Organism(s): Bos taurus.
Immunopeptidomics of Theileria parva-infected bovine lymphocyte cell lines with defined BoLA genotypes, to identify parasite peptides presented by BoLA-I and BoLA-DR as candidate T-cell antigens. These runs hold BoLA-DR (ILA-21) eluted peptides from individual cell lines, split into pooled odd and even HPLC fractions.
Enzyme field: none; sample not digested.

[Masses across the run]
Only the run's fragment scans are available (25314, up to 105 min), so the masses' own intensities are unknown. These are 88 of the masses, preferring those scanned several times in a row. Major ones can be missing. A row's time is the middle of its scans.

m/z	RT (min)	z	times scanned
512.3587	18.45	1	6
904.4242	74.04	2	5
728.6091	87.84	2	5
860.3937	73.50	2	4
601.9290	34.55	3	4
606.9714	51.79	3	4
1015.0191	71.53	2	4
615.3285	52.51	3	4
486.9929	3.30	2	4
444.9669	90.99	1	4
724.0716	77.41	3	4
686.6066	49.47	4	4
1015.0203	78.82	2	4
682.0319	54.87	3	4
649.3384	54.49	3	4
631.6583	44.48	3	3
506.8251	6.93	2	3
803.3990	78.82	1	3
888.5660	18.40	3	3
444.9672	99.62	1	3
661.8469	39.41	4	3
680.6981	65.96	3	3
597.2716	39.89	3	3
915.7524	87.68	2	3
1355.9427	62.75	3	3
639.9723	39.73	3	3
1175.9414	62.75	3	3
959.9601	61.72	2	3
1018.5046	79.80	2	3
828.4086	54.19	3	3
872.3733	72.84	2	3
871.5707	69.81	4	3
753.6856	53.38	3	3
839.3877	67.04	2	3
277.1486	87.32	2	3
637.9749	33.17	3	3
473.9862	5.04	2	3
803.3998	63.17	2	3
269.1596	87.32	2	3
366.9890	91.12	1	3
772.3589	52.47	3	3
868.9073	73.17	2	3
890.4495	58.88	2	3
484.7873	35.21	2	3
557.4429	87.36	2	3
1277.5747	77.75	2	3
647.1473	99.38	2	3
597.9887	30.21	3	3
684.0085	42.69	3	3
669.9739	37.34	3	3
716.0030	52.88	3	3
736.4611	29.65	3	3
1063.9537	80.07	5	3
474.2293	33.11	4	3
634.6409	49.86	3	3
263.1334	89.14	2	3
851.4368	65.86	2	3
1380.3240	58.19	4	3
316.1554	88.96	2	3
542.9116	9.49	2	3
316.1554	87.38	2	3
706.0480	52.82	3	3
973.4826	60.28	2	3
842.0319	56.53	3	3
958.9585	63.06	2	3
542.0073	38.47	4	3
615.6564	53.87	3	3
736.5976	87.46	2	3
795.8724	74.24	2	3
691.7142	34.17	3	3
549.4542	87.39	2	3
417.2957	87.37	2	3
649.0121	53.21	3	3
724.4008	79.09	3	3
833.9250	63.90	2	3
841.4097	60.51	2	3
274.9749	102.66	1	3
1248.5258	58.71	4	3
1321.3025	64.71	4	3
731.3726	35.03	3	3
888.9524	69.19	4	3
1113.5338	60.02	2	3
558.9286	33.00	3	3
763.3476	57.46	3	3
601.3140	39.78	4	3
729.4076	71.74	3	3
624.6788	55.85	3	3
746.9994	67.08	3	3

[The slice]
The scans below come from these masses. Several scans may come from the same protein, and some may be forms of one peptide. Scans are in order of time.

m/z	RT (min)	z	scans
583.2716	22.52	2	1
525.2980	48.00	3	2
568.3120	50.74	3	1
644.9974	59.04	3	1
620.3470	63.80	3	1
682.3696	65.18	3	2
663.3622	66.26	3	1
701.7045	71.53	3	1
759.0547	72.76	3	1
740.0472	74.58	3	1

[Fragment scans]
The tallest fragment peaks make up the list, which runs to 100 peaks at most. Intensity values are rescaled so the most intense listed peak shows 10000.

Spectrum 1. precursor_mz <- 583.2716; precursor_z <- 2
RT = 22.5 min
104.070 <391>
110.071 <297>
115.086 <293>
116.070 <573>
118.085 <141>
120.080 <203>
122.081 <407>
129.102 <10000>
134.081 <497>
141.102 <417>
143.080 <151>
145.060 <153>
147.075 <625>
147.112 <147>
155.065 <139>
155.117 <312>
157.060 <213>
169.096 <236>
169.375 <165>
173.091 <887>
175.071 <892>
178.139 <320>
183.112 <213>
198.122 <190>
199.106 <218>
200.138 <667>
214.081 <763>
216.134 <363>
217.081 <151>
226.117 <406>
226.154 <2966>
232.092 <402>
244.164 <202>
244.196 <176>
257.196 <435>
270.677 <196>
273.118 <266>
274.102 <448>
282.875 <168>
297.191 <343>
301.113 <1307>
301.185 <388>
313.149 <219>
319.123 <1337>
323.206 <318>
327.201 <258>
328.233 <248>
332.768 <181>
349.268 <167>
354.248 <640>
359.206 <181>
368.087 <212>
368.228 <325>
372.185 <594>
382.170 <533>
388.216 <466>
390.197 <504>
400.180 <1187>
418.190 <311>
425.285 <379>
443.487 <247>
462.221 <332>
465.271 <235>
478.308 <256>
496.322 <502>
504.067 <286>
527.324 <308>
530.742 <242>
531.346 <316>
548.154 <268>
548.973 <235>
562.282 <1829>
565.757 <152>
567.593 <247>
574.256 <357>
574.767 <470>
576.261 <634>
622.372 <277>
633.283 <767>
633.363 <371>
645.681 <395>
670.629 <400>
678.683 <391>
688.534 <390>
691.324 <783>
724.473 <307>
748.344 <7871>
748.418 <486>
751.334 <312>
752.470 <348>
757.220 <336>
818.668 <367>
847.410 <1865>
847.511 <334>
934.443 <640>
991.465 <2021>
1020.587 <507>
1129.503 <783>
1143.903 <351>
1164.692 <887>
Best match: SSGSVGESSSKGP - confident, 99%
From: Keratin, type I cytoskeletal 10 (KRT10, P13645, Homo sapiens) (or a close relative), a common contaminant
Fragment assignments:
y1	116.070
a2	147.075
b2-H2O	157.060
y2	173.091
b2	175.071
b3-H2O	214.081
b3	232.092
internal GES	274.102
b4-H2O	301.113
y3	301.185
b4	319.123
y4	388.216
a5	390.197
b5-H2O	400.180
b5	418.190
y12-H2O++	530.742
y6	562.282
p-H2O++	574.256
y7	691.324
y8	748.344
y9	847.410
y10	934.443
y11	991.465

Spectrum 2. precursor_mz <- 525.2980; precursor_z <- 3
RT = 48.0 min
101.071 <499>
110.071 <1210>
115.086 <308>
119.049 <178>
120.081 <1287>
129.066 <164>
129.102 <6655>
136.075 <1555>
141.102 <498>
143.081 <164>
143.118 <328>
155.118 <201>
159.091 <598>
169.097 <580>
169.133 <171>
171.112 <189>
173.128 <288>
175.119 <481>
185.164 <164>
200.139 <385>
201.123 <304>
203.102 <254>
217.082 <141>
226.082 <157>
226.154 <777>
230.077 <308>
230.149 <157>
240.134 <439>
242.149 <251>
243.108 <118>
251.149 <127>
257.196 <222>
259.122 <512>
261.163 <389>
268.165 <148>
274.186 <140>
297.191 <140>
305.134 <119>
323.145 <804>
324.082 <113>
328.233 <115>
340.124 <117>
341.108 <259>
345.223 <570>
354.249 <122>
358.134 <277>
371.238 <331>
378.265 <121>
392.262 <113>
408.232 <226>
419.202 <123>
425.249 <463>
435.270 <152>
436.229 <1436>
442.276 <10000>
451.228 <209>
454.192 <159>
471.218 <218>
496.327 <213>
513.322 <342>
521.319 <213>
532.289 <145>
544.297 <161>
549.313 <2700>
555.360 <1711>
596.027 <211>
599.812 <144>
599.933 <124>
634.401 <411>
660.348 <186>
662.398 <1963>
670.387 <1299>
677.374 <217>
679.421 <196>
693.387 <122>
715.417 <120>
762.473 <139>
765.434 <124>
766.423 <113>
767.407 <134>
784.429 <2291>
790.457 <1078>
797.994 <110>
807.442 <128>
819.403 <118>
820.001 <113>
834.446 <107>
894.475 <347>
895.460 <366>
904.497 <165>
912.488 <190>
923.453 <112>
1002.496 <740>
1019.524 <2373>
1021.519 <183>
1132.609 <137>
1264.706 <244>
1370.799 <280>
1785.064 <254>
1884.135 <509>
Best match: ANHLLLQNDLPAVR - confident, 99%
From: T-complex protein 1 subunit epsilon (CCT5, F1MWD3)
Fragment assignments:
imm(Q)	101.071
imm(H)	110.071
internal PA-CO	141.102
internal AV-CO	143.118
internal PA	169.097
internal AV	171.112
y1	175.119
internal ND	230.077
internal LQ	242.149
internal QN	243.108
internal HL	251.149
internal PAV	268.165
y2	274.186
b3-H2O	305.134
b3	323.145
y3	345.223
internal QND	358.134
a4	408.232
b4-NH3	419.202
y4-NH3	425.249
b4	436.229
y4	442.276
internal LQND	471.218
a5	521.319
b5-NH3	532.289
b5	549.313
y5	555.360
a6	634.401
b6	662.398
y6	670.387
y7-H2O	766.423
y7-NH3	767.407
y7	784.429
b7	790.457
y8-H2O	894.475
y8-NH3	895.460
b8	904.497
y8	912.488
b9-NH3	1002.496
b9	1019.524
b10	1132.609
y12-H2O	1370.799

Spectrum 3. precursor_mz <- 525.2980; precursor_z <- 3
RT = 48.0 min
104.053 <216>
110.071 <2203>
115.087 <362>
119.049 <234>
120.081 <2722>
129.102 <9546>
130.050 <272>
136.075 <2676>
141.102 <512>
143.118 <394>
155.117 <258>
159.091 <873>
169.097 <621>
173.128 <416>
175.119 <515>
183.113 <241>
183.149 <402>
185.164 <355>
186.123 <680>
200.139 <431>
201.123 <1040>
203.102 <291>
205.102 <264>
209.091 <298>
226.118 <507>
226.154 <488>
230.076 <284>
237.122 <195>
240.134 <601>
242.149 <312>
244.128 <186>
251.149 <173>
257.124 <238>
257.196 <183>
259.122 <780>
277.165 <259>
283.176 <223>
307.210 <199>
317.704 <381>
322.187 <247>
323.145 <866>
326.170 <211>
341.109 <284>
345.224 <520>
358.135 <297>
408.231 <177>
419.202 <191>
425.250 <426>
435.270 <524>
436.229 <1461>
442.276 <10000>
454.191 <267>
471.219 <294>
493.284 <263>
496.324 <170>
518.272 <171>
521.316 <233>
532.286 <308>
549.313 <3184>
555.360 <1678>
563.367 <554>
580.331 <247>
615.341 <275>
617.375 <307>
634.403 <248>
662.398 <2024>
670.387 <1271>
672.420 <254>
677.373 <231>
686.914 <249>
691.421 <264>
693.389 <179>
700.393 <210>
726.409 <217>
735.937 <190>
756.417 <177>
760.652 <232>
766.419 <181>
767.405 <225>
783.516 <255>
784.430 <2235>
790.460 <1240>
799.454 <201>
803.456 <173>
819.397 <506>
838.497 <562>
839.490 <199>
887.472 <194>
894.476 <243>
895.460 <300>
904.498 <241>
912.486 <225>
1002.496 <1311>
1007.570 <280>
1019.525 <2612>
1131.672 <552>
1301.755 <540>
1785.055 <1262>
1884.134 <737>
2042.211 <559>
Same precursor as scan 2 and at about the same time. Recurring here: that scan's b9, y1, y3, y4, y5, y6, y7 and y8.
Best match: ANHLLLQNDLPAVR - confident, 99%
From: T-complex protein 1 subunit epsilon (CCT5, F1MWD3)
Fragment assignments:
imm(H)	110.071
internal PA-CO	141.102
internal PA	169.097
y1	175.119
internal ND	230.076
internal LQ	242.149
internal HL	251.149
b3	323.145
internal DLP	326.170
y3	345.224
internal QND	358.135
b4-NH3	419.202
y4-NH3	425.250
b4	436.229
y4	442.276
internal LQND	471.219
a5	521.316
b5-NH3	532.286
b5	549.313
y5	555.360
a6	634.403
b6	662.398
y6	670.387
b13++	700.393
y7-H2O	766.419
y7-NH3	767.405
y7	784.430
b7	790.460
b8-NH3	887.472
y8-H2O	894.476
y8-NH3	895.460
b8	904.498
y8	912.486
b9-NH3	1002.496
y9-H2O	1007.570
b9	1019.525

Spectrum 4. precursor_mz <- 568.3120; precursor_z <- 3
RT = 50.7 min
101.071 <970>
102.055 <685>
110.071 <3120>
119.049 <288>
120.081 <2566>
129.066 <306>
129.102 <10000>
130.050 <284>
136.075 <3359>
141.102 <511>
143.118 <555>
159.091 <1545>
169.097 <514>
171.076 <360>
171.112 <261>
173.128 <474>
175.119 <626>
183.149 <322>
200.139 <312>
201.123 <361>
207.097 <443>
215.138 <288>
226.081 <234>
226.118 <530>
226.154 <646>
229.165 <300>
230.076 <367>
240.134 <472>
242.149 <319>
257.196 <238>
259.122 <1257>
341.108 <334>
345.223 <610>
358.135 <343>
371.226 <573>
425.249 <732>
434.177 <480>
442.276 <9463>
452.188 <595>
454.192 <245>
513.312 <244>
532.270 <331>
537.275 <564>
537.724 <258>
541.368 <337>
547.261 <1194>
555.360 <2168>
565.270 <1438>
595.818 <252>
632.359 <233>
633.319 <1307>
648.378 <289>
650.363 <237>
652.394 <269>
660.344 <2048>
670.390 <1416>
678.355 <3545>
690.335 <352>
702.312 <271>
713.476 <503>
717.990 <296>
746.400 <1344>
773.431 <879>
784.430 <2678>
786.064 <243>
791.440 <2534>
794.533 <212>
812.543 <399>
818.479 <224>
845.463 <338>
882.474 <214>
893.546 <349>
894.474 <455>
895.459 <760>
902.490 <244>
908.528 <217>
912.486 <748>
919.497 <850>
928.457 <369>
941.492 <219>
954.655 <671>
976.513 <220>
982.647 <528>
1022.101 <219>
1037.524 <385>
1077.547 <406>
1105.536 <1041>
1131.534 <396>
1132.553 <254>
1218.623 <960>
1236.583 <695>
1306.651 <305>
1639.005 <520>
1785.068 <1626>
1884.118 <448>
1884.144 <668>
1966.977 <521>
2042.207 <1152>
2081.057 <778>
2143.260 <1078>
Relative to scan 2, the neutral mass is about 129.04 Da heavier. Recurring here: that scan's y1, y3, y4, y5, y6, y7 and y8. Moved by the same mass: that scan's b3 to 452.188 (b4 here), b4 to 565.270 (b5 here), b5 to 678.355 (b6 here), b6 to 791.440 (b7 here), b7 to 919.497 (b8 here).
Best match: EANHLLLQNDLPAVR - confident, 99%
From: T-complex protein 1 subunit epsilon (CCT5, F1MWD3)
Fragment assignments:
imm(Q)	101.071
a1	102.055
imm(H)	110.071
internal PA-CO	141.102
internal AV-CO	143.118
internal PA	169.097
internal AV	171.112
y1	175.119
internal ND	230.076
internal LQ	242.149
y3	345.223
internal QND	358.135
y4-NH3	425.249
b4-H2O	434.177
y4	442.276
b4	452.188
a5	537.275
b5-H2O	547.261
y5	555.360
b5	565.270
a6	650.363
b6-H2O	660.344
y6	670.390
b6	678.355
b7-H2O	773.431
y7	784.430
b7	791.440
y8-H2O	894.474
y8-NH3	895.459
y8	912.486
b8	919.497
b10-NH3	1131.534

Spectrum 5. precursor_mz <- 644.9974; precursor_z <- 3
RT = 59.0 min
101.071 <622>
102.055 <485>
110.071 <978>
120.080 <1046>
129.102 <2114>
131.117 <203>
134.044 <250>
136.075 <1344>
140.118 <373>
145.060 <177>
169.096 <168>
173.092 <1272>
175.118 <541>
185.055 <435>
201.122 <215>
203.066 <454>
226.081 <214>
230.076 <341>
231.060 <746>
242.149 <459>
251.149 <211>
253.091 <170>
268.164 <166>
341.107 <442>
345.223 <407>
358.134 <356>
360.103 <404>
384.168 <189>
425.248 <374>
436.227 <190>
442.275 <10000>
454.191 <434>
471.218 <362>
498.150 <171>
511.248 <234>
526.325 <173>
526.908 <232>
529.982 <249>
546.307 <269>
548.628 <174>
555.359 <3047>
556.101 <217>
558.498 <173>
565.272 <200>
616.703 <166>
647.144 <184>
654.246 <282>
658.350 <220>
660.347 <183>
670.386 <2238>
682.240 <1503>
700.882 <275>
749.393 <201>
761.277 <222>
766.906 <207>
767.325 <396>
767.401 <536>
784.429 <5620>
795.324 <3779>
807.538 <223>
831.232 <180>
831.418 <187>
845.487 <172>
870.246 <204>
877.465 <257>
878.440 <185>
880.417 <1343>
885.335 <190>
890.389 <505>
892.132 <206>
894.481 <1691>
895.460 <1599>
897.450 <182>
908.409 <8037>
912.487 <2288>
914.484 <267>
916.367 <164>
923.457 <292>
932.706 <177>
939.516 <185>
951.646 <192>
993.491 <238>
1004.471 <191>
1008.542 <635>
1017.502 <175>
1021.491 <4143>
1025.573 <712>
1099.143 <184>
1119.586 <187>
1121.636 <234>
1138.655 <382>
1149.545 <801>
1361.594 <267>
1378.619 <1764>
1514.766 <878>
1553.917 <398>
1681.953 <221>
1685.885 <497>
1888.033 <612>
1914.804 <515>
Compared with scan 4, the neutral mass is about 230.06 Da heavier. Shared peaks include scan 4's y1, y3, y4, y5, y6, y7 and y8. Moved by the same mass: scan 4's b4 to 682.240 (b6 here), b5 to 795.324 (b7 here), b6 to 908.409 (b8 here), b7 to 1021.491 (b9 here), b8 to 1149.545 (b10 here).
Best match: DDEANHLLLQNDLPAVR - confident, 99%
From: T-complex protein 1 subunit epsilon (CCT5, F1MWD3)
Fragment assignments:
imm(Q)	101.071
imm(E)	102.055
imm(H)	110.071
internal PA	169.096
y1	175.118
a2	203.066
internal ND	230.076
b2	231.060
internal LQ	242.149
internal HL	251.149
internal PAV	268.164
y3	345.223
internal QND	358.134
b3	360.103
y4-NH3	425.248
internal ANHL	436.227
y4	442.275
internal LQND	471.218
b9++	511.248
y5	555.359
a6	654.246
y6	670.386
b6	682.240
a7	767.325
y7-NH3	767.401
y7	784.429
b7	795.324
a8	880.417
y8-H2O	894.481
y8-NH3	895.460
b8	908.409
y8	912.487
a9	993.491
b9-NH3	1004.471
y9-NH3	1008.542
b9	1021.491
y9	1025.573
y10-NH3	1121.636
y10	1138.655
b10	1149.545
b12-NH3	1361.594
b12	1378.619
y15-NH3	1685.885

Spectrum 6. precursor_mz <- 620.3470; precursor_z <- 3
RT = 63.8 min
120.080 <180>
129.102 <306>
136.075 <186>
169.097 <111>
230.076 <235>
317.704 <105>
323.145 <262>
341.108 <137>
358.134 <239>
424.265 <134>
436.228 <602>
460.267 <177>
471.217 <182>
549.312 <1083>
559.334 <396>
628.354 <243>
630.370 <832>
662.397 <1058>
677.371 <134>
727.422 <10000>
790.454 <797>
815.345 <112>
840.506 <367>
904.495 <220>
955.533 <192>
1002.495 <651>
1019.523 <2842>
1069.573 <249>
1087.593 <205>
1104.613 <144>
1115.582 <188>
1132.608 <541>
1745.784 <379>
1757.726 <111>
Relative to scan 2, the neutral mass is about 285.15 Da heavier. Recurring here: scan 2's b3, b4, b5, b6, b7, b8, b9 and b10. Moved by the same mass: scan 2's y1 to 460.267 (y3 here), y2 to 559.334 (y4 here), y3 to 630.370 (y5 here), y4 to 727.422 (y6 here), y5 to 840.506 (y7 here).
Best match: ANHLLLQNDLPAVRWV - confident, 99%
From: T-complex protein 1 subunit epsilon (CCT5, F1MWD3)
Fragment assignments:
internal PA	169.097
internal ND	230.076
b3	323.145
internal QND	358.134
internal PAVR	424.265
b4	436.228
y3	460.267
internal LQND	471.217
b5	549.312
y4	559.334
y5	630.370
b6	662.397
y6	727.422
b7	790.454
y7	840.506
b8	904.495
y8	955.533
b9-NH3	1002.495
b9	1019.523
y9	1069.573
a10	1104.613
b10-NH3	1115.582
b10	1132.608

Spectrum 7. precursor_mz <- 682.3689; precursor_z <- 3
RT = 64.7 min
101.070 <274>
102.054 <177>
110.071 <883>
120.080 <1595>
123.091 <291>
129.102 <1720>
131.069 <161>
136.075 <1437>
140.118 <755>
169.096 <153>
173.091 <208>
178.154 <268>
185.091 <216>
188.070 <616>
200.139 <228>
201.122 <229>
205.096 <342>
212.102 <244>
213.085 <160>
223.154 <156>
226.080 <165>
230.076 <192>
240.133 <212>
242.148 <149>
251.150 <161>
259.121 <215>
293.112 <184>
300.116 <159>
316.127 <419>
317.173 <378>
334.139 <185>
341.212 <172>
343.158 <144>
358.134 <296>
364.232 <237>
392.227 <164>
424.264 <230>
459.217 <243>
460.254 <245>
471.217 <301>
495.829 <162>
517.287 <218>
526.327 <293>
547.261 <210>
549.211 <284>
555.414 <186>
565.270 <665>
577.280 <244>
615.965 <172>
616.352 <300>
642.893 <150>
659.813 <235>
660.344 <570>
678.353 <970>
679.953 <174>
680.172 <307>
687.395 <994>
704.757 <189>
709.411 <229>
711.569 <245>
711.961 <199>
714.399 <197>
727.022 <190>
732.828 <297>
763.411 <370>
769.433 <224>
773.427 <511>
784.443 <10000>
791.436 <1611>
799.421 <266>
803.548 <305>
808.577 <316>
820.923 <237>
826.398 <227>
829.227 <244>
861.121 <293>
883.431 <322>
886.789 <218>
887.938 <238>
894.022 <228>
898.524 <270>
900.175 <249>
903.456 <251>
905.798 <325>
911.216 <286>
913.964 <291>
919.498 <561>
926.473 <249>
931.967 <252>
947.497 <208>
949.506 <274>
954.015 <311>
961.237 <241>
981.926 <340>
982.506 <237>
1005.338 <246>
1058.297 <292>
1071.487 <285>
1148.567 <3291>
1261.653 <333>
Against scan 4, this peptide measures about 342.17 Da heavier. Recurring here: scan 4's b5, b6, b7 and b8. Moved by the same mass: scan 4's y1 to 517.287 (y4 here), y3 to 687.395 (y6 here), y4 to 784.443 (y7 here).
Best match: EANHLLLQNDLPAVRWVG - confident, 99%
From: T-complex protein 1 subunit epsilon (CCT5, F1MWD3)
Fragment assignments:
imm(Q)	101.070
a1	102.054
imm(H)	110.071
internal PA	169.096
a2	173.091
internal HL-CO	223.154
internal ND	230.076
internal LQ	242.148
internal HL	251.150
internal NDL	343.158
internal QND	358.134
internal HLL	364.232
internal PAVR	424.264
b8++	460.254
internal LQND	471.217
y4	517.287
b5-H2O	547.261
b5	565.270
y5	616.352
b6-H2O	660.344
b6	678.353
y6	687.395
internal PAVRWV	709.411
b7-H2O	773.427
y7	784.443
b7	791.436
b8	919.498
y17-H2O++	949.506
b10	1148.567
b11	1261.653

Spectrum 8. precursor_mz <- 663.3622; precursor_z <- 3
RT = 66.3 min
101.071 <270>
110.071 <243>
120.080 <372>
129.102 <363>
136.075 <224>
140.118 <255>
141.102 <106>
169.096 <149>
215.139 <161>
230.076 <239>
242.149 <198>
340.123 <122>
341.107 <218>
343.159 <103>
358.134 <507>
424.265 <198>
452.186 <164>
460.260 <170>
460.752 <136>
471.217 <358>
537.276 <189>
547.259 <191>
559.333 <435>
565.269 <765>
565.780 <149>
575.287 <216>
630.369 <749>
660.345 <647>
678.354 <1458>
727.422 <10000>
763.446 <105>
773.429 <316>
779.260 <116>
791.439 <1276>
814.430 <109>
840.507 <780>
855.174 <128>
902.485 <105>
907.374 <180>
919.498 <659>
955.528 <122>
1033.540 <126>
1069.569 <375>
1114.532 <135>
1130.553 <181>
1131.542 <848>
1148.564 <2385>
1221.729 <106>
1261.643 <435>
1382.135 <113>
Against scan 7, this peptide measures about 57.02 Da lighter. The peaks in common include that scan's b5, b6, b7, b8, b10 and b11. Moved by the same mass: that scan's y4 to 460.260 (y3 here), y5 to 559.333 (y4 here), y6 to 630.369 (y5 here), y7 to 727.422 (y6 here).
Best match: EANHLLLQNDLPAVRWV - confident, 99%
From: T-complex protein 1 subunit epsilon (CCT5, F1MWD3)
Fragment assignments:
imm(Q)	101.071
imm(H)	110.071
internal PA-CO	141.102
internal PA	169.096
internal ND	230.076
internal LQ	242.149
internal NDL	343.159
internal QND	358.134
internal PAVR	424.265
b4	452.186
y3	460.260
internal LQND	471.217
a5	537.276
b5-H2O	547.259
y4	559.333
b5	565.269
b10-H2O++	565.780
y5	630.369
b6-H2O	660.345
b6	678.354
y6	727.422
a7	763.446
b7-H2O	773.429
b7	791.439
y7	840.507
b8	919.498
y8	955.528
b9	1033.540
y9	1069.569
b10-H2O	1130.553
b10-NH3	1131.542
b10	1148.564
b11	1261.643

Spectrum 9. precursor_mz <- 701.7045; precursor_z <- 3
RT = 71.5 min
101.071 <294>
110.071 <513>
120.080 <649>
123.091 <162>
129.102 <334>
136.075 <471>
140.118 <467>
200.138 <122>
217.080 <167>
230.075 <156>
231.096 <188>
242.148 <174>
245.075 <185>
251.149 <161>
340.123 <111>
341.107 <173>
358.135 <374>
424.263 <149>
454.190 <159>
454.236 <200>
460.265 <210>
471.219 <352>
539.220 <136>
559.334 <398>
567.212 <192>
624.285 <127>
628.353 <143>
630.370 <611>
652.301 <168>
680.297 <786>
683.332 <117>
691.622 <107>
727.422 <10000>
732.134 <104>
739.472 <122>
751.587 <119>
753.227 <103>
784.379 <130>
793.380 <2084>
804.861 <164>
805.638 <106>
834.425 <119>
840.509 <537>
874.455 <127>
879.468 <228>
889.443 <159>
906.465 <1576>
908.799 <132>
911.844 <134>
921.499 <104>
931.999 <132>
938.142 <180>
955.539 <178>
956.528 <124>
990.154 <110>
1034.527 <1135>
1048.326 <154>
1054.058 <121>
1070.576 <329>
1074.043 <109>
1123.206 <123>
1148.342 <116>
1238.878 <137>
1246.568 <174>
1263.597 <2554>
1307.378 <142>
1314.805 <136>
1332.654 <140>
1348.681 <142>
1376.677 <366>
Relative to scan 8, this peptide measures about 115.03 Da heavier. Shared peaks include that scan's y3, y4, y5, y6, y7 and y8. Shifted by that mass: that scan's b4 to 567.212 (b5 here), b5 to 680.297 (b6 here), b6 to 793.380 (b7 here), b7 to 906.465 (b8 here), b8 to 1034.527 (b9 here).
Best match: DEANHLLLQNDLPAVRWV - confident, 99%
From: T-complex protein 1 subunit epsilon (CCT5, F1MWD3)
Fragment assignments:
imm(Q)	101.071
imm(H)	110.071
a2	217.080
internal ND	230.075
internal LQ	242.148
b2	245.075
internal HL	251.149
internal QND	358.135
internal PAVR	424.263
y3	460.265
internal LQND	471.219
a5	539.220
y4	559.334
b5	567.212
y5	630.370
a6	652.301
b6	680.297
y6	727.422
b7	793.380
y7	840.509
b8-NH3	889.443
b8	906.465
y16-NH3++	921.499
y8	955.539
b9	1034.527
b11-NH3	1246.568
b11	1263.597
a12	1348.681
b12	1376.677

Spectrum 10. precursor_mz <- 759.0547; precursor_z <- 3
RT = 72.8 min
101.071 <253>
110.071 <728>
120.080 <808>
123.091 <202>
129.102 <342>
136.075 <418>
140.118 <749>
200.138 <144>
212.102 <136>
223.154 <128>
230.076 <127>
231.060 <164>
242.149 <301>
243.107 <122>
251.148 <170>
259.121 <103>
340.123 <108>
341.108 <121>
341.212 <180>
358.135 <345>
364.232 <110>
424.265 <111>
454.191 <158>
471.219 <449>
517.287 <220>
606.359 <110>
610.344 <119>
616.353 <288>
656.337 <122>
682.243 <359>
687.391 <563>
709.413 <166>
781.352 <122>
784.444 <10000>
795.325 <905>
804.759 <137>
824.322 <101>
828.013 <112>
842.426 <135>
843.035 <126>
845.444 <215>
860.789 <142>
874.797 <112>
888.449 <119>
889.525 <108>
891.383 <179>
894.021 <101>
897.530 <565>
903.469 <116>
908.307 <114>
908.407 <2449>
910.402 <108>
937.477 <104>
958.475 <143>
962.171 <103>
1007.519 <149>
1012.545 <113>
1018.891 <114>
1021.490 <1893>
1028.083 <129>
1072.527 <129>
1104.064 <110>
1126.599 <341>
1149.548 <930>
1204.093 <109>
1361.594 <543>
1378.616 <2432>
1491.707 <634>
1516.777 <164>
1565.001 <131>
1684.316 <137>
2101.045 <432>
Compared with scan 7, this peptide measures about 230.06 Da heavier. Shared peaks include that scan's y4, y5, y6 and y7. Moved by the same mass: that scan's b5 to 795.325 (b7 here), b6 to 908.407 (b8 here), b7 to 1021.490 (b9 here), b8 to 1149.548 (b10 here), b10 to 1378.616 (b12 here).
Best match: DDEANHLLLQNDLPAVRWVG - confident, 99%
From: T-complex protein 1 subunit epsilon (CCT5, F1MWD3)
Fragment assignments:
imm(Q)	101.071
imm(H)	110.071
internal HL-CO	223.154
internal ND	230.076
b2	231.060
internal LQ	242.149
internal QN	243.107
internal HL	251.148
internal QND	358.135
internal HLL	364.232
internal PAVR	424.265
internal LQND	471.219
y4	517.287
internal PAVRW	610.344
y5	616.353
b6	682.243
y6	687.391
internal PAVRWV	709.413
y7	784.444
b7	795.325
b8-NH3	891.383
y8	897.530
b8	908.407
y9	1012.545
b9	1021.490
y10	1126.599
b10	1149.548
b12-NH3	1361.594
b12	1378.616
b13	1491.707
b18	2101.045

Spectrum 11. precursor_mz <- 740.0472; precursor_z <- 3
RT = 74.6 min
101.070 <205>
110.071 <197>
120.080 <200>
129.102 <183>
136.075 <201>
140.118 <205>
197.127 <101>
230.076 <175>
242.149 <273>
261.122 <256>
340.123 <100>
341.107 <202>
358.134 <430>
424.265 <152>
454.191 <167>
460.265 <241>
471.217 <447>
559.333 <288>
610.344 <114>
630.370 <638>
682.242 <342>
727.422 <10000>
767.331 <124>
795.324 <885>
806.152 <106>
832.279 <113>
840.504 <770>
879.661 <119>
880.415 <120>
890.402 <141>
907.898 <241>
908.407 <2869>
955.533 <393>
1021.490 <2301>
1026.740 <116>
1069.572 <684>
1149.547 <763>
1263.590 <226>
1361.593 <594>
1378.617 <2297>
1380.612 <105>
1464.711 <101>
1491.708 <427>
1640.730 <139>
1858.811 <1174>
Compared with scan 10, this peptide measures about 57.02 Da lighter. The peaks in common include scan 10's b6, b7, b8, b9, b10, b12 and b13. Shifted by that mass: that scan's y4 to 460.265 (y3 here), y5 to 559.333 (y4 here), y6 to 630.370 (y5 here), y7 to 727.422 (y6 here), y8 to 840.504 (y7 here).
Best match: DDEANHLLLQNDLPAVRWV - confident, 99%
From: T-complex protein 1 subunit epsilon (CCT5, F1MWD3)
Fragment assignments:
imm(Q)	101.070
imm(H)	110.071
internal ND	230.076
internal LQ	242.149
internal QND	358.134
internal PAVR	424.265
y3	460.265
internal LQND	471.217
y4	559.333
internal PAVRW	610.344
y5	630.370
b6	682.242
y6	727.422
a7	767.331
b7	795.324
y7	840.504
a8	880.415
b8-H2O	890.402
b8	908.407
y8	955.533
b9	1021.490
y9	1069.572
b10	1149.547
b11	1263.590
b12-NH3	1361.593
b12	1378.617
b13	1491.708

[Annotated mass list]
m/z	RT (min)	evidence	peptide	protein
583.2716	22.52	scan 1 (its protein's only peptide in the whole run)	SSGSVGESSSKGP	KRT10 of Homo sapiens (or a close relative), a contaminant (rests on one peptide)
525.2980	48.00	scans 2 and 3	ANHLLLQNDLPAVR	CCT5
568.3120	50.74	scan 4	EANHLLLQNDLPAVR	CCT5
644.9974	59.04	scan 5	DDEANHLLLQNDLPAVR	CCT5
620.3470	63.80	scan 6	ANHLLLQNDLPAVRWV	CCT5
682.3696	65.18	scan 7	EANHLLLQNDLPAVRWVG	CCT5
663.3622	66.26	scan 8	EANHLLLQNDLPAVRWV	CCT5
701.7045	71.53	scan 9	DEANHLLLQNDLPAVRWV	CCT5
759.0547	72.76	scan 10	DDEANHLLLQNDLPAVRWVG	CCT5
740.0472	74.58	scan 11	DDEANHLLLQNDLPAVRWV	CCT5

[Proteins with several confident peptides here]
- Scans 2, 3, 4, 5, 6, 7, 8, 9, 10 and 11: 9 peptides of T-complex protein 1 subunit epsilon (CCT5, F1MWD3). These scans cover residues 307-326 of its 541 residues.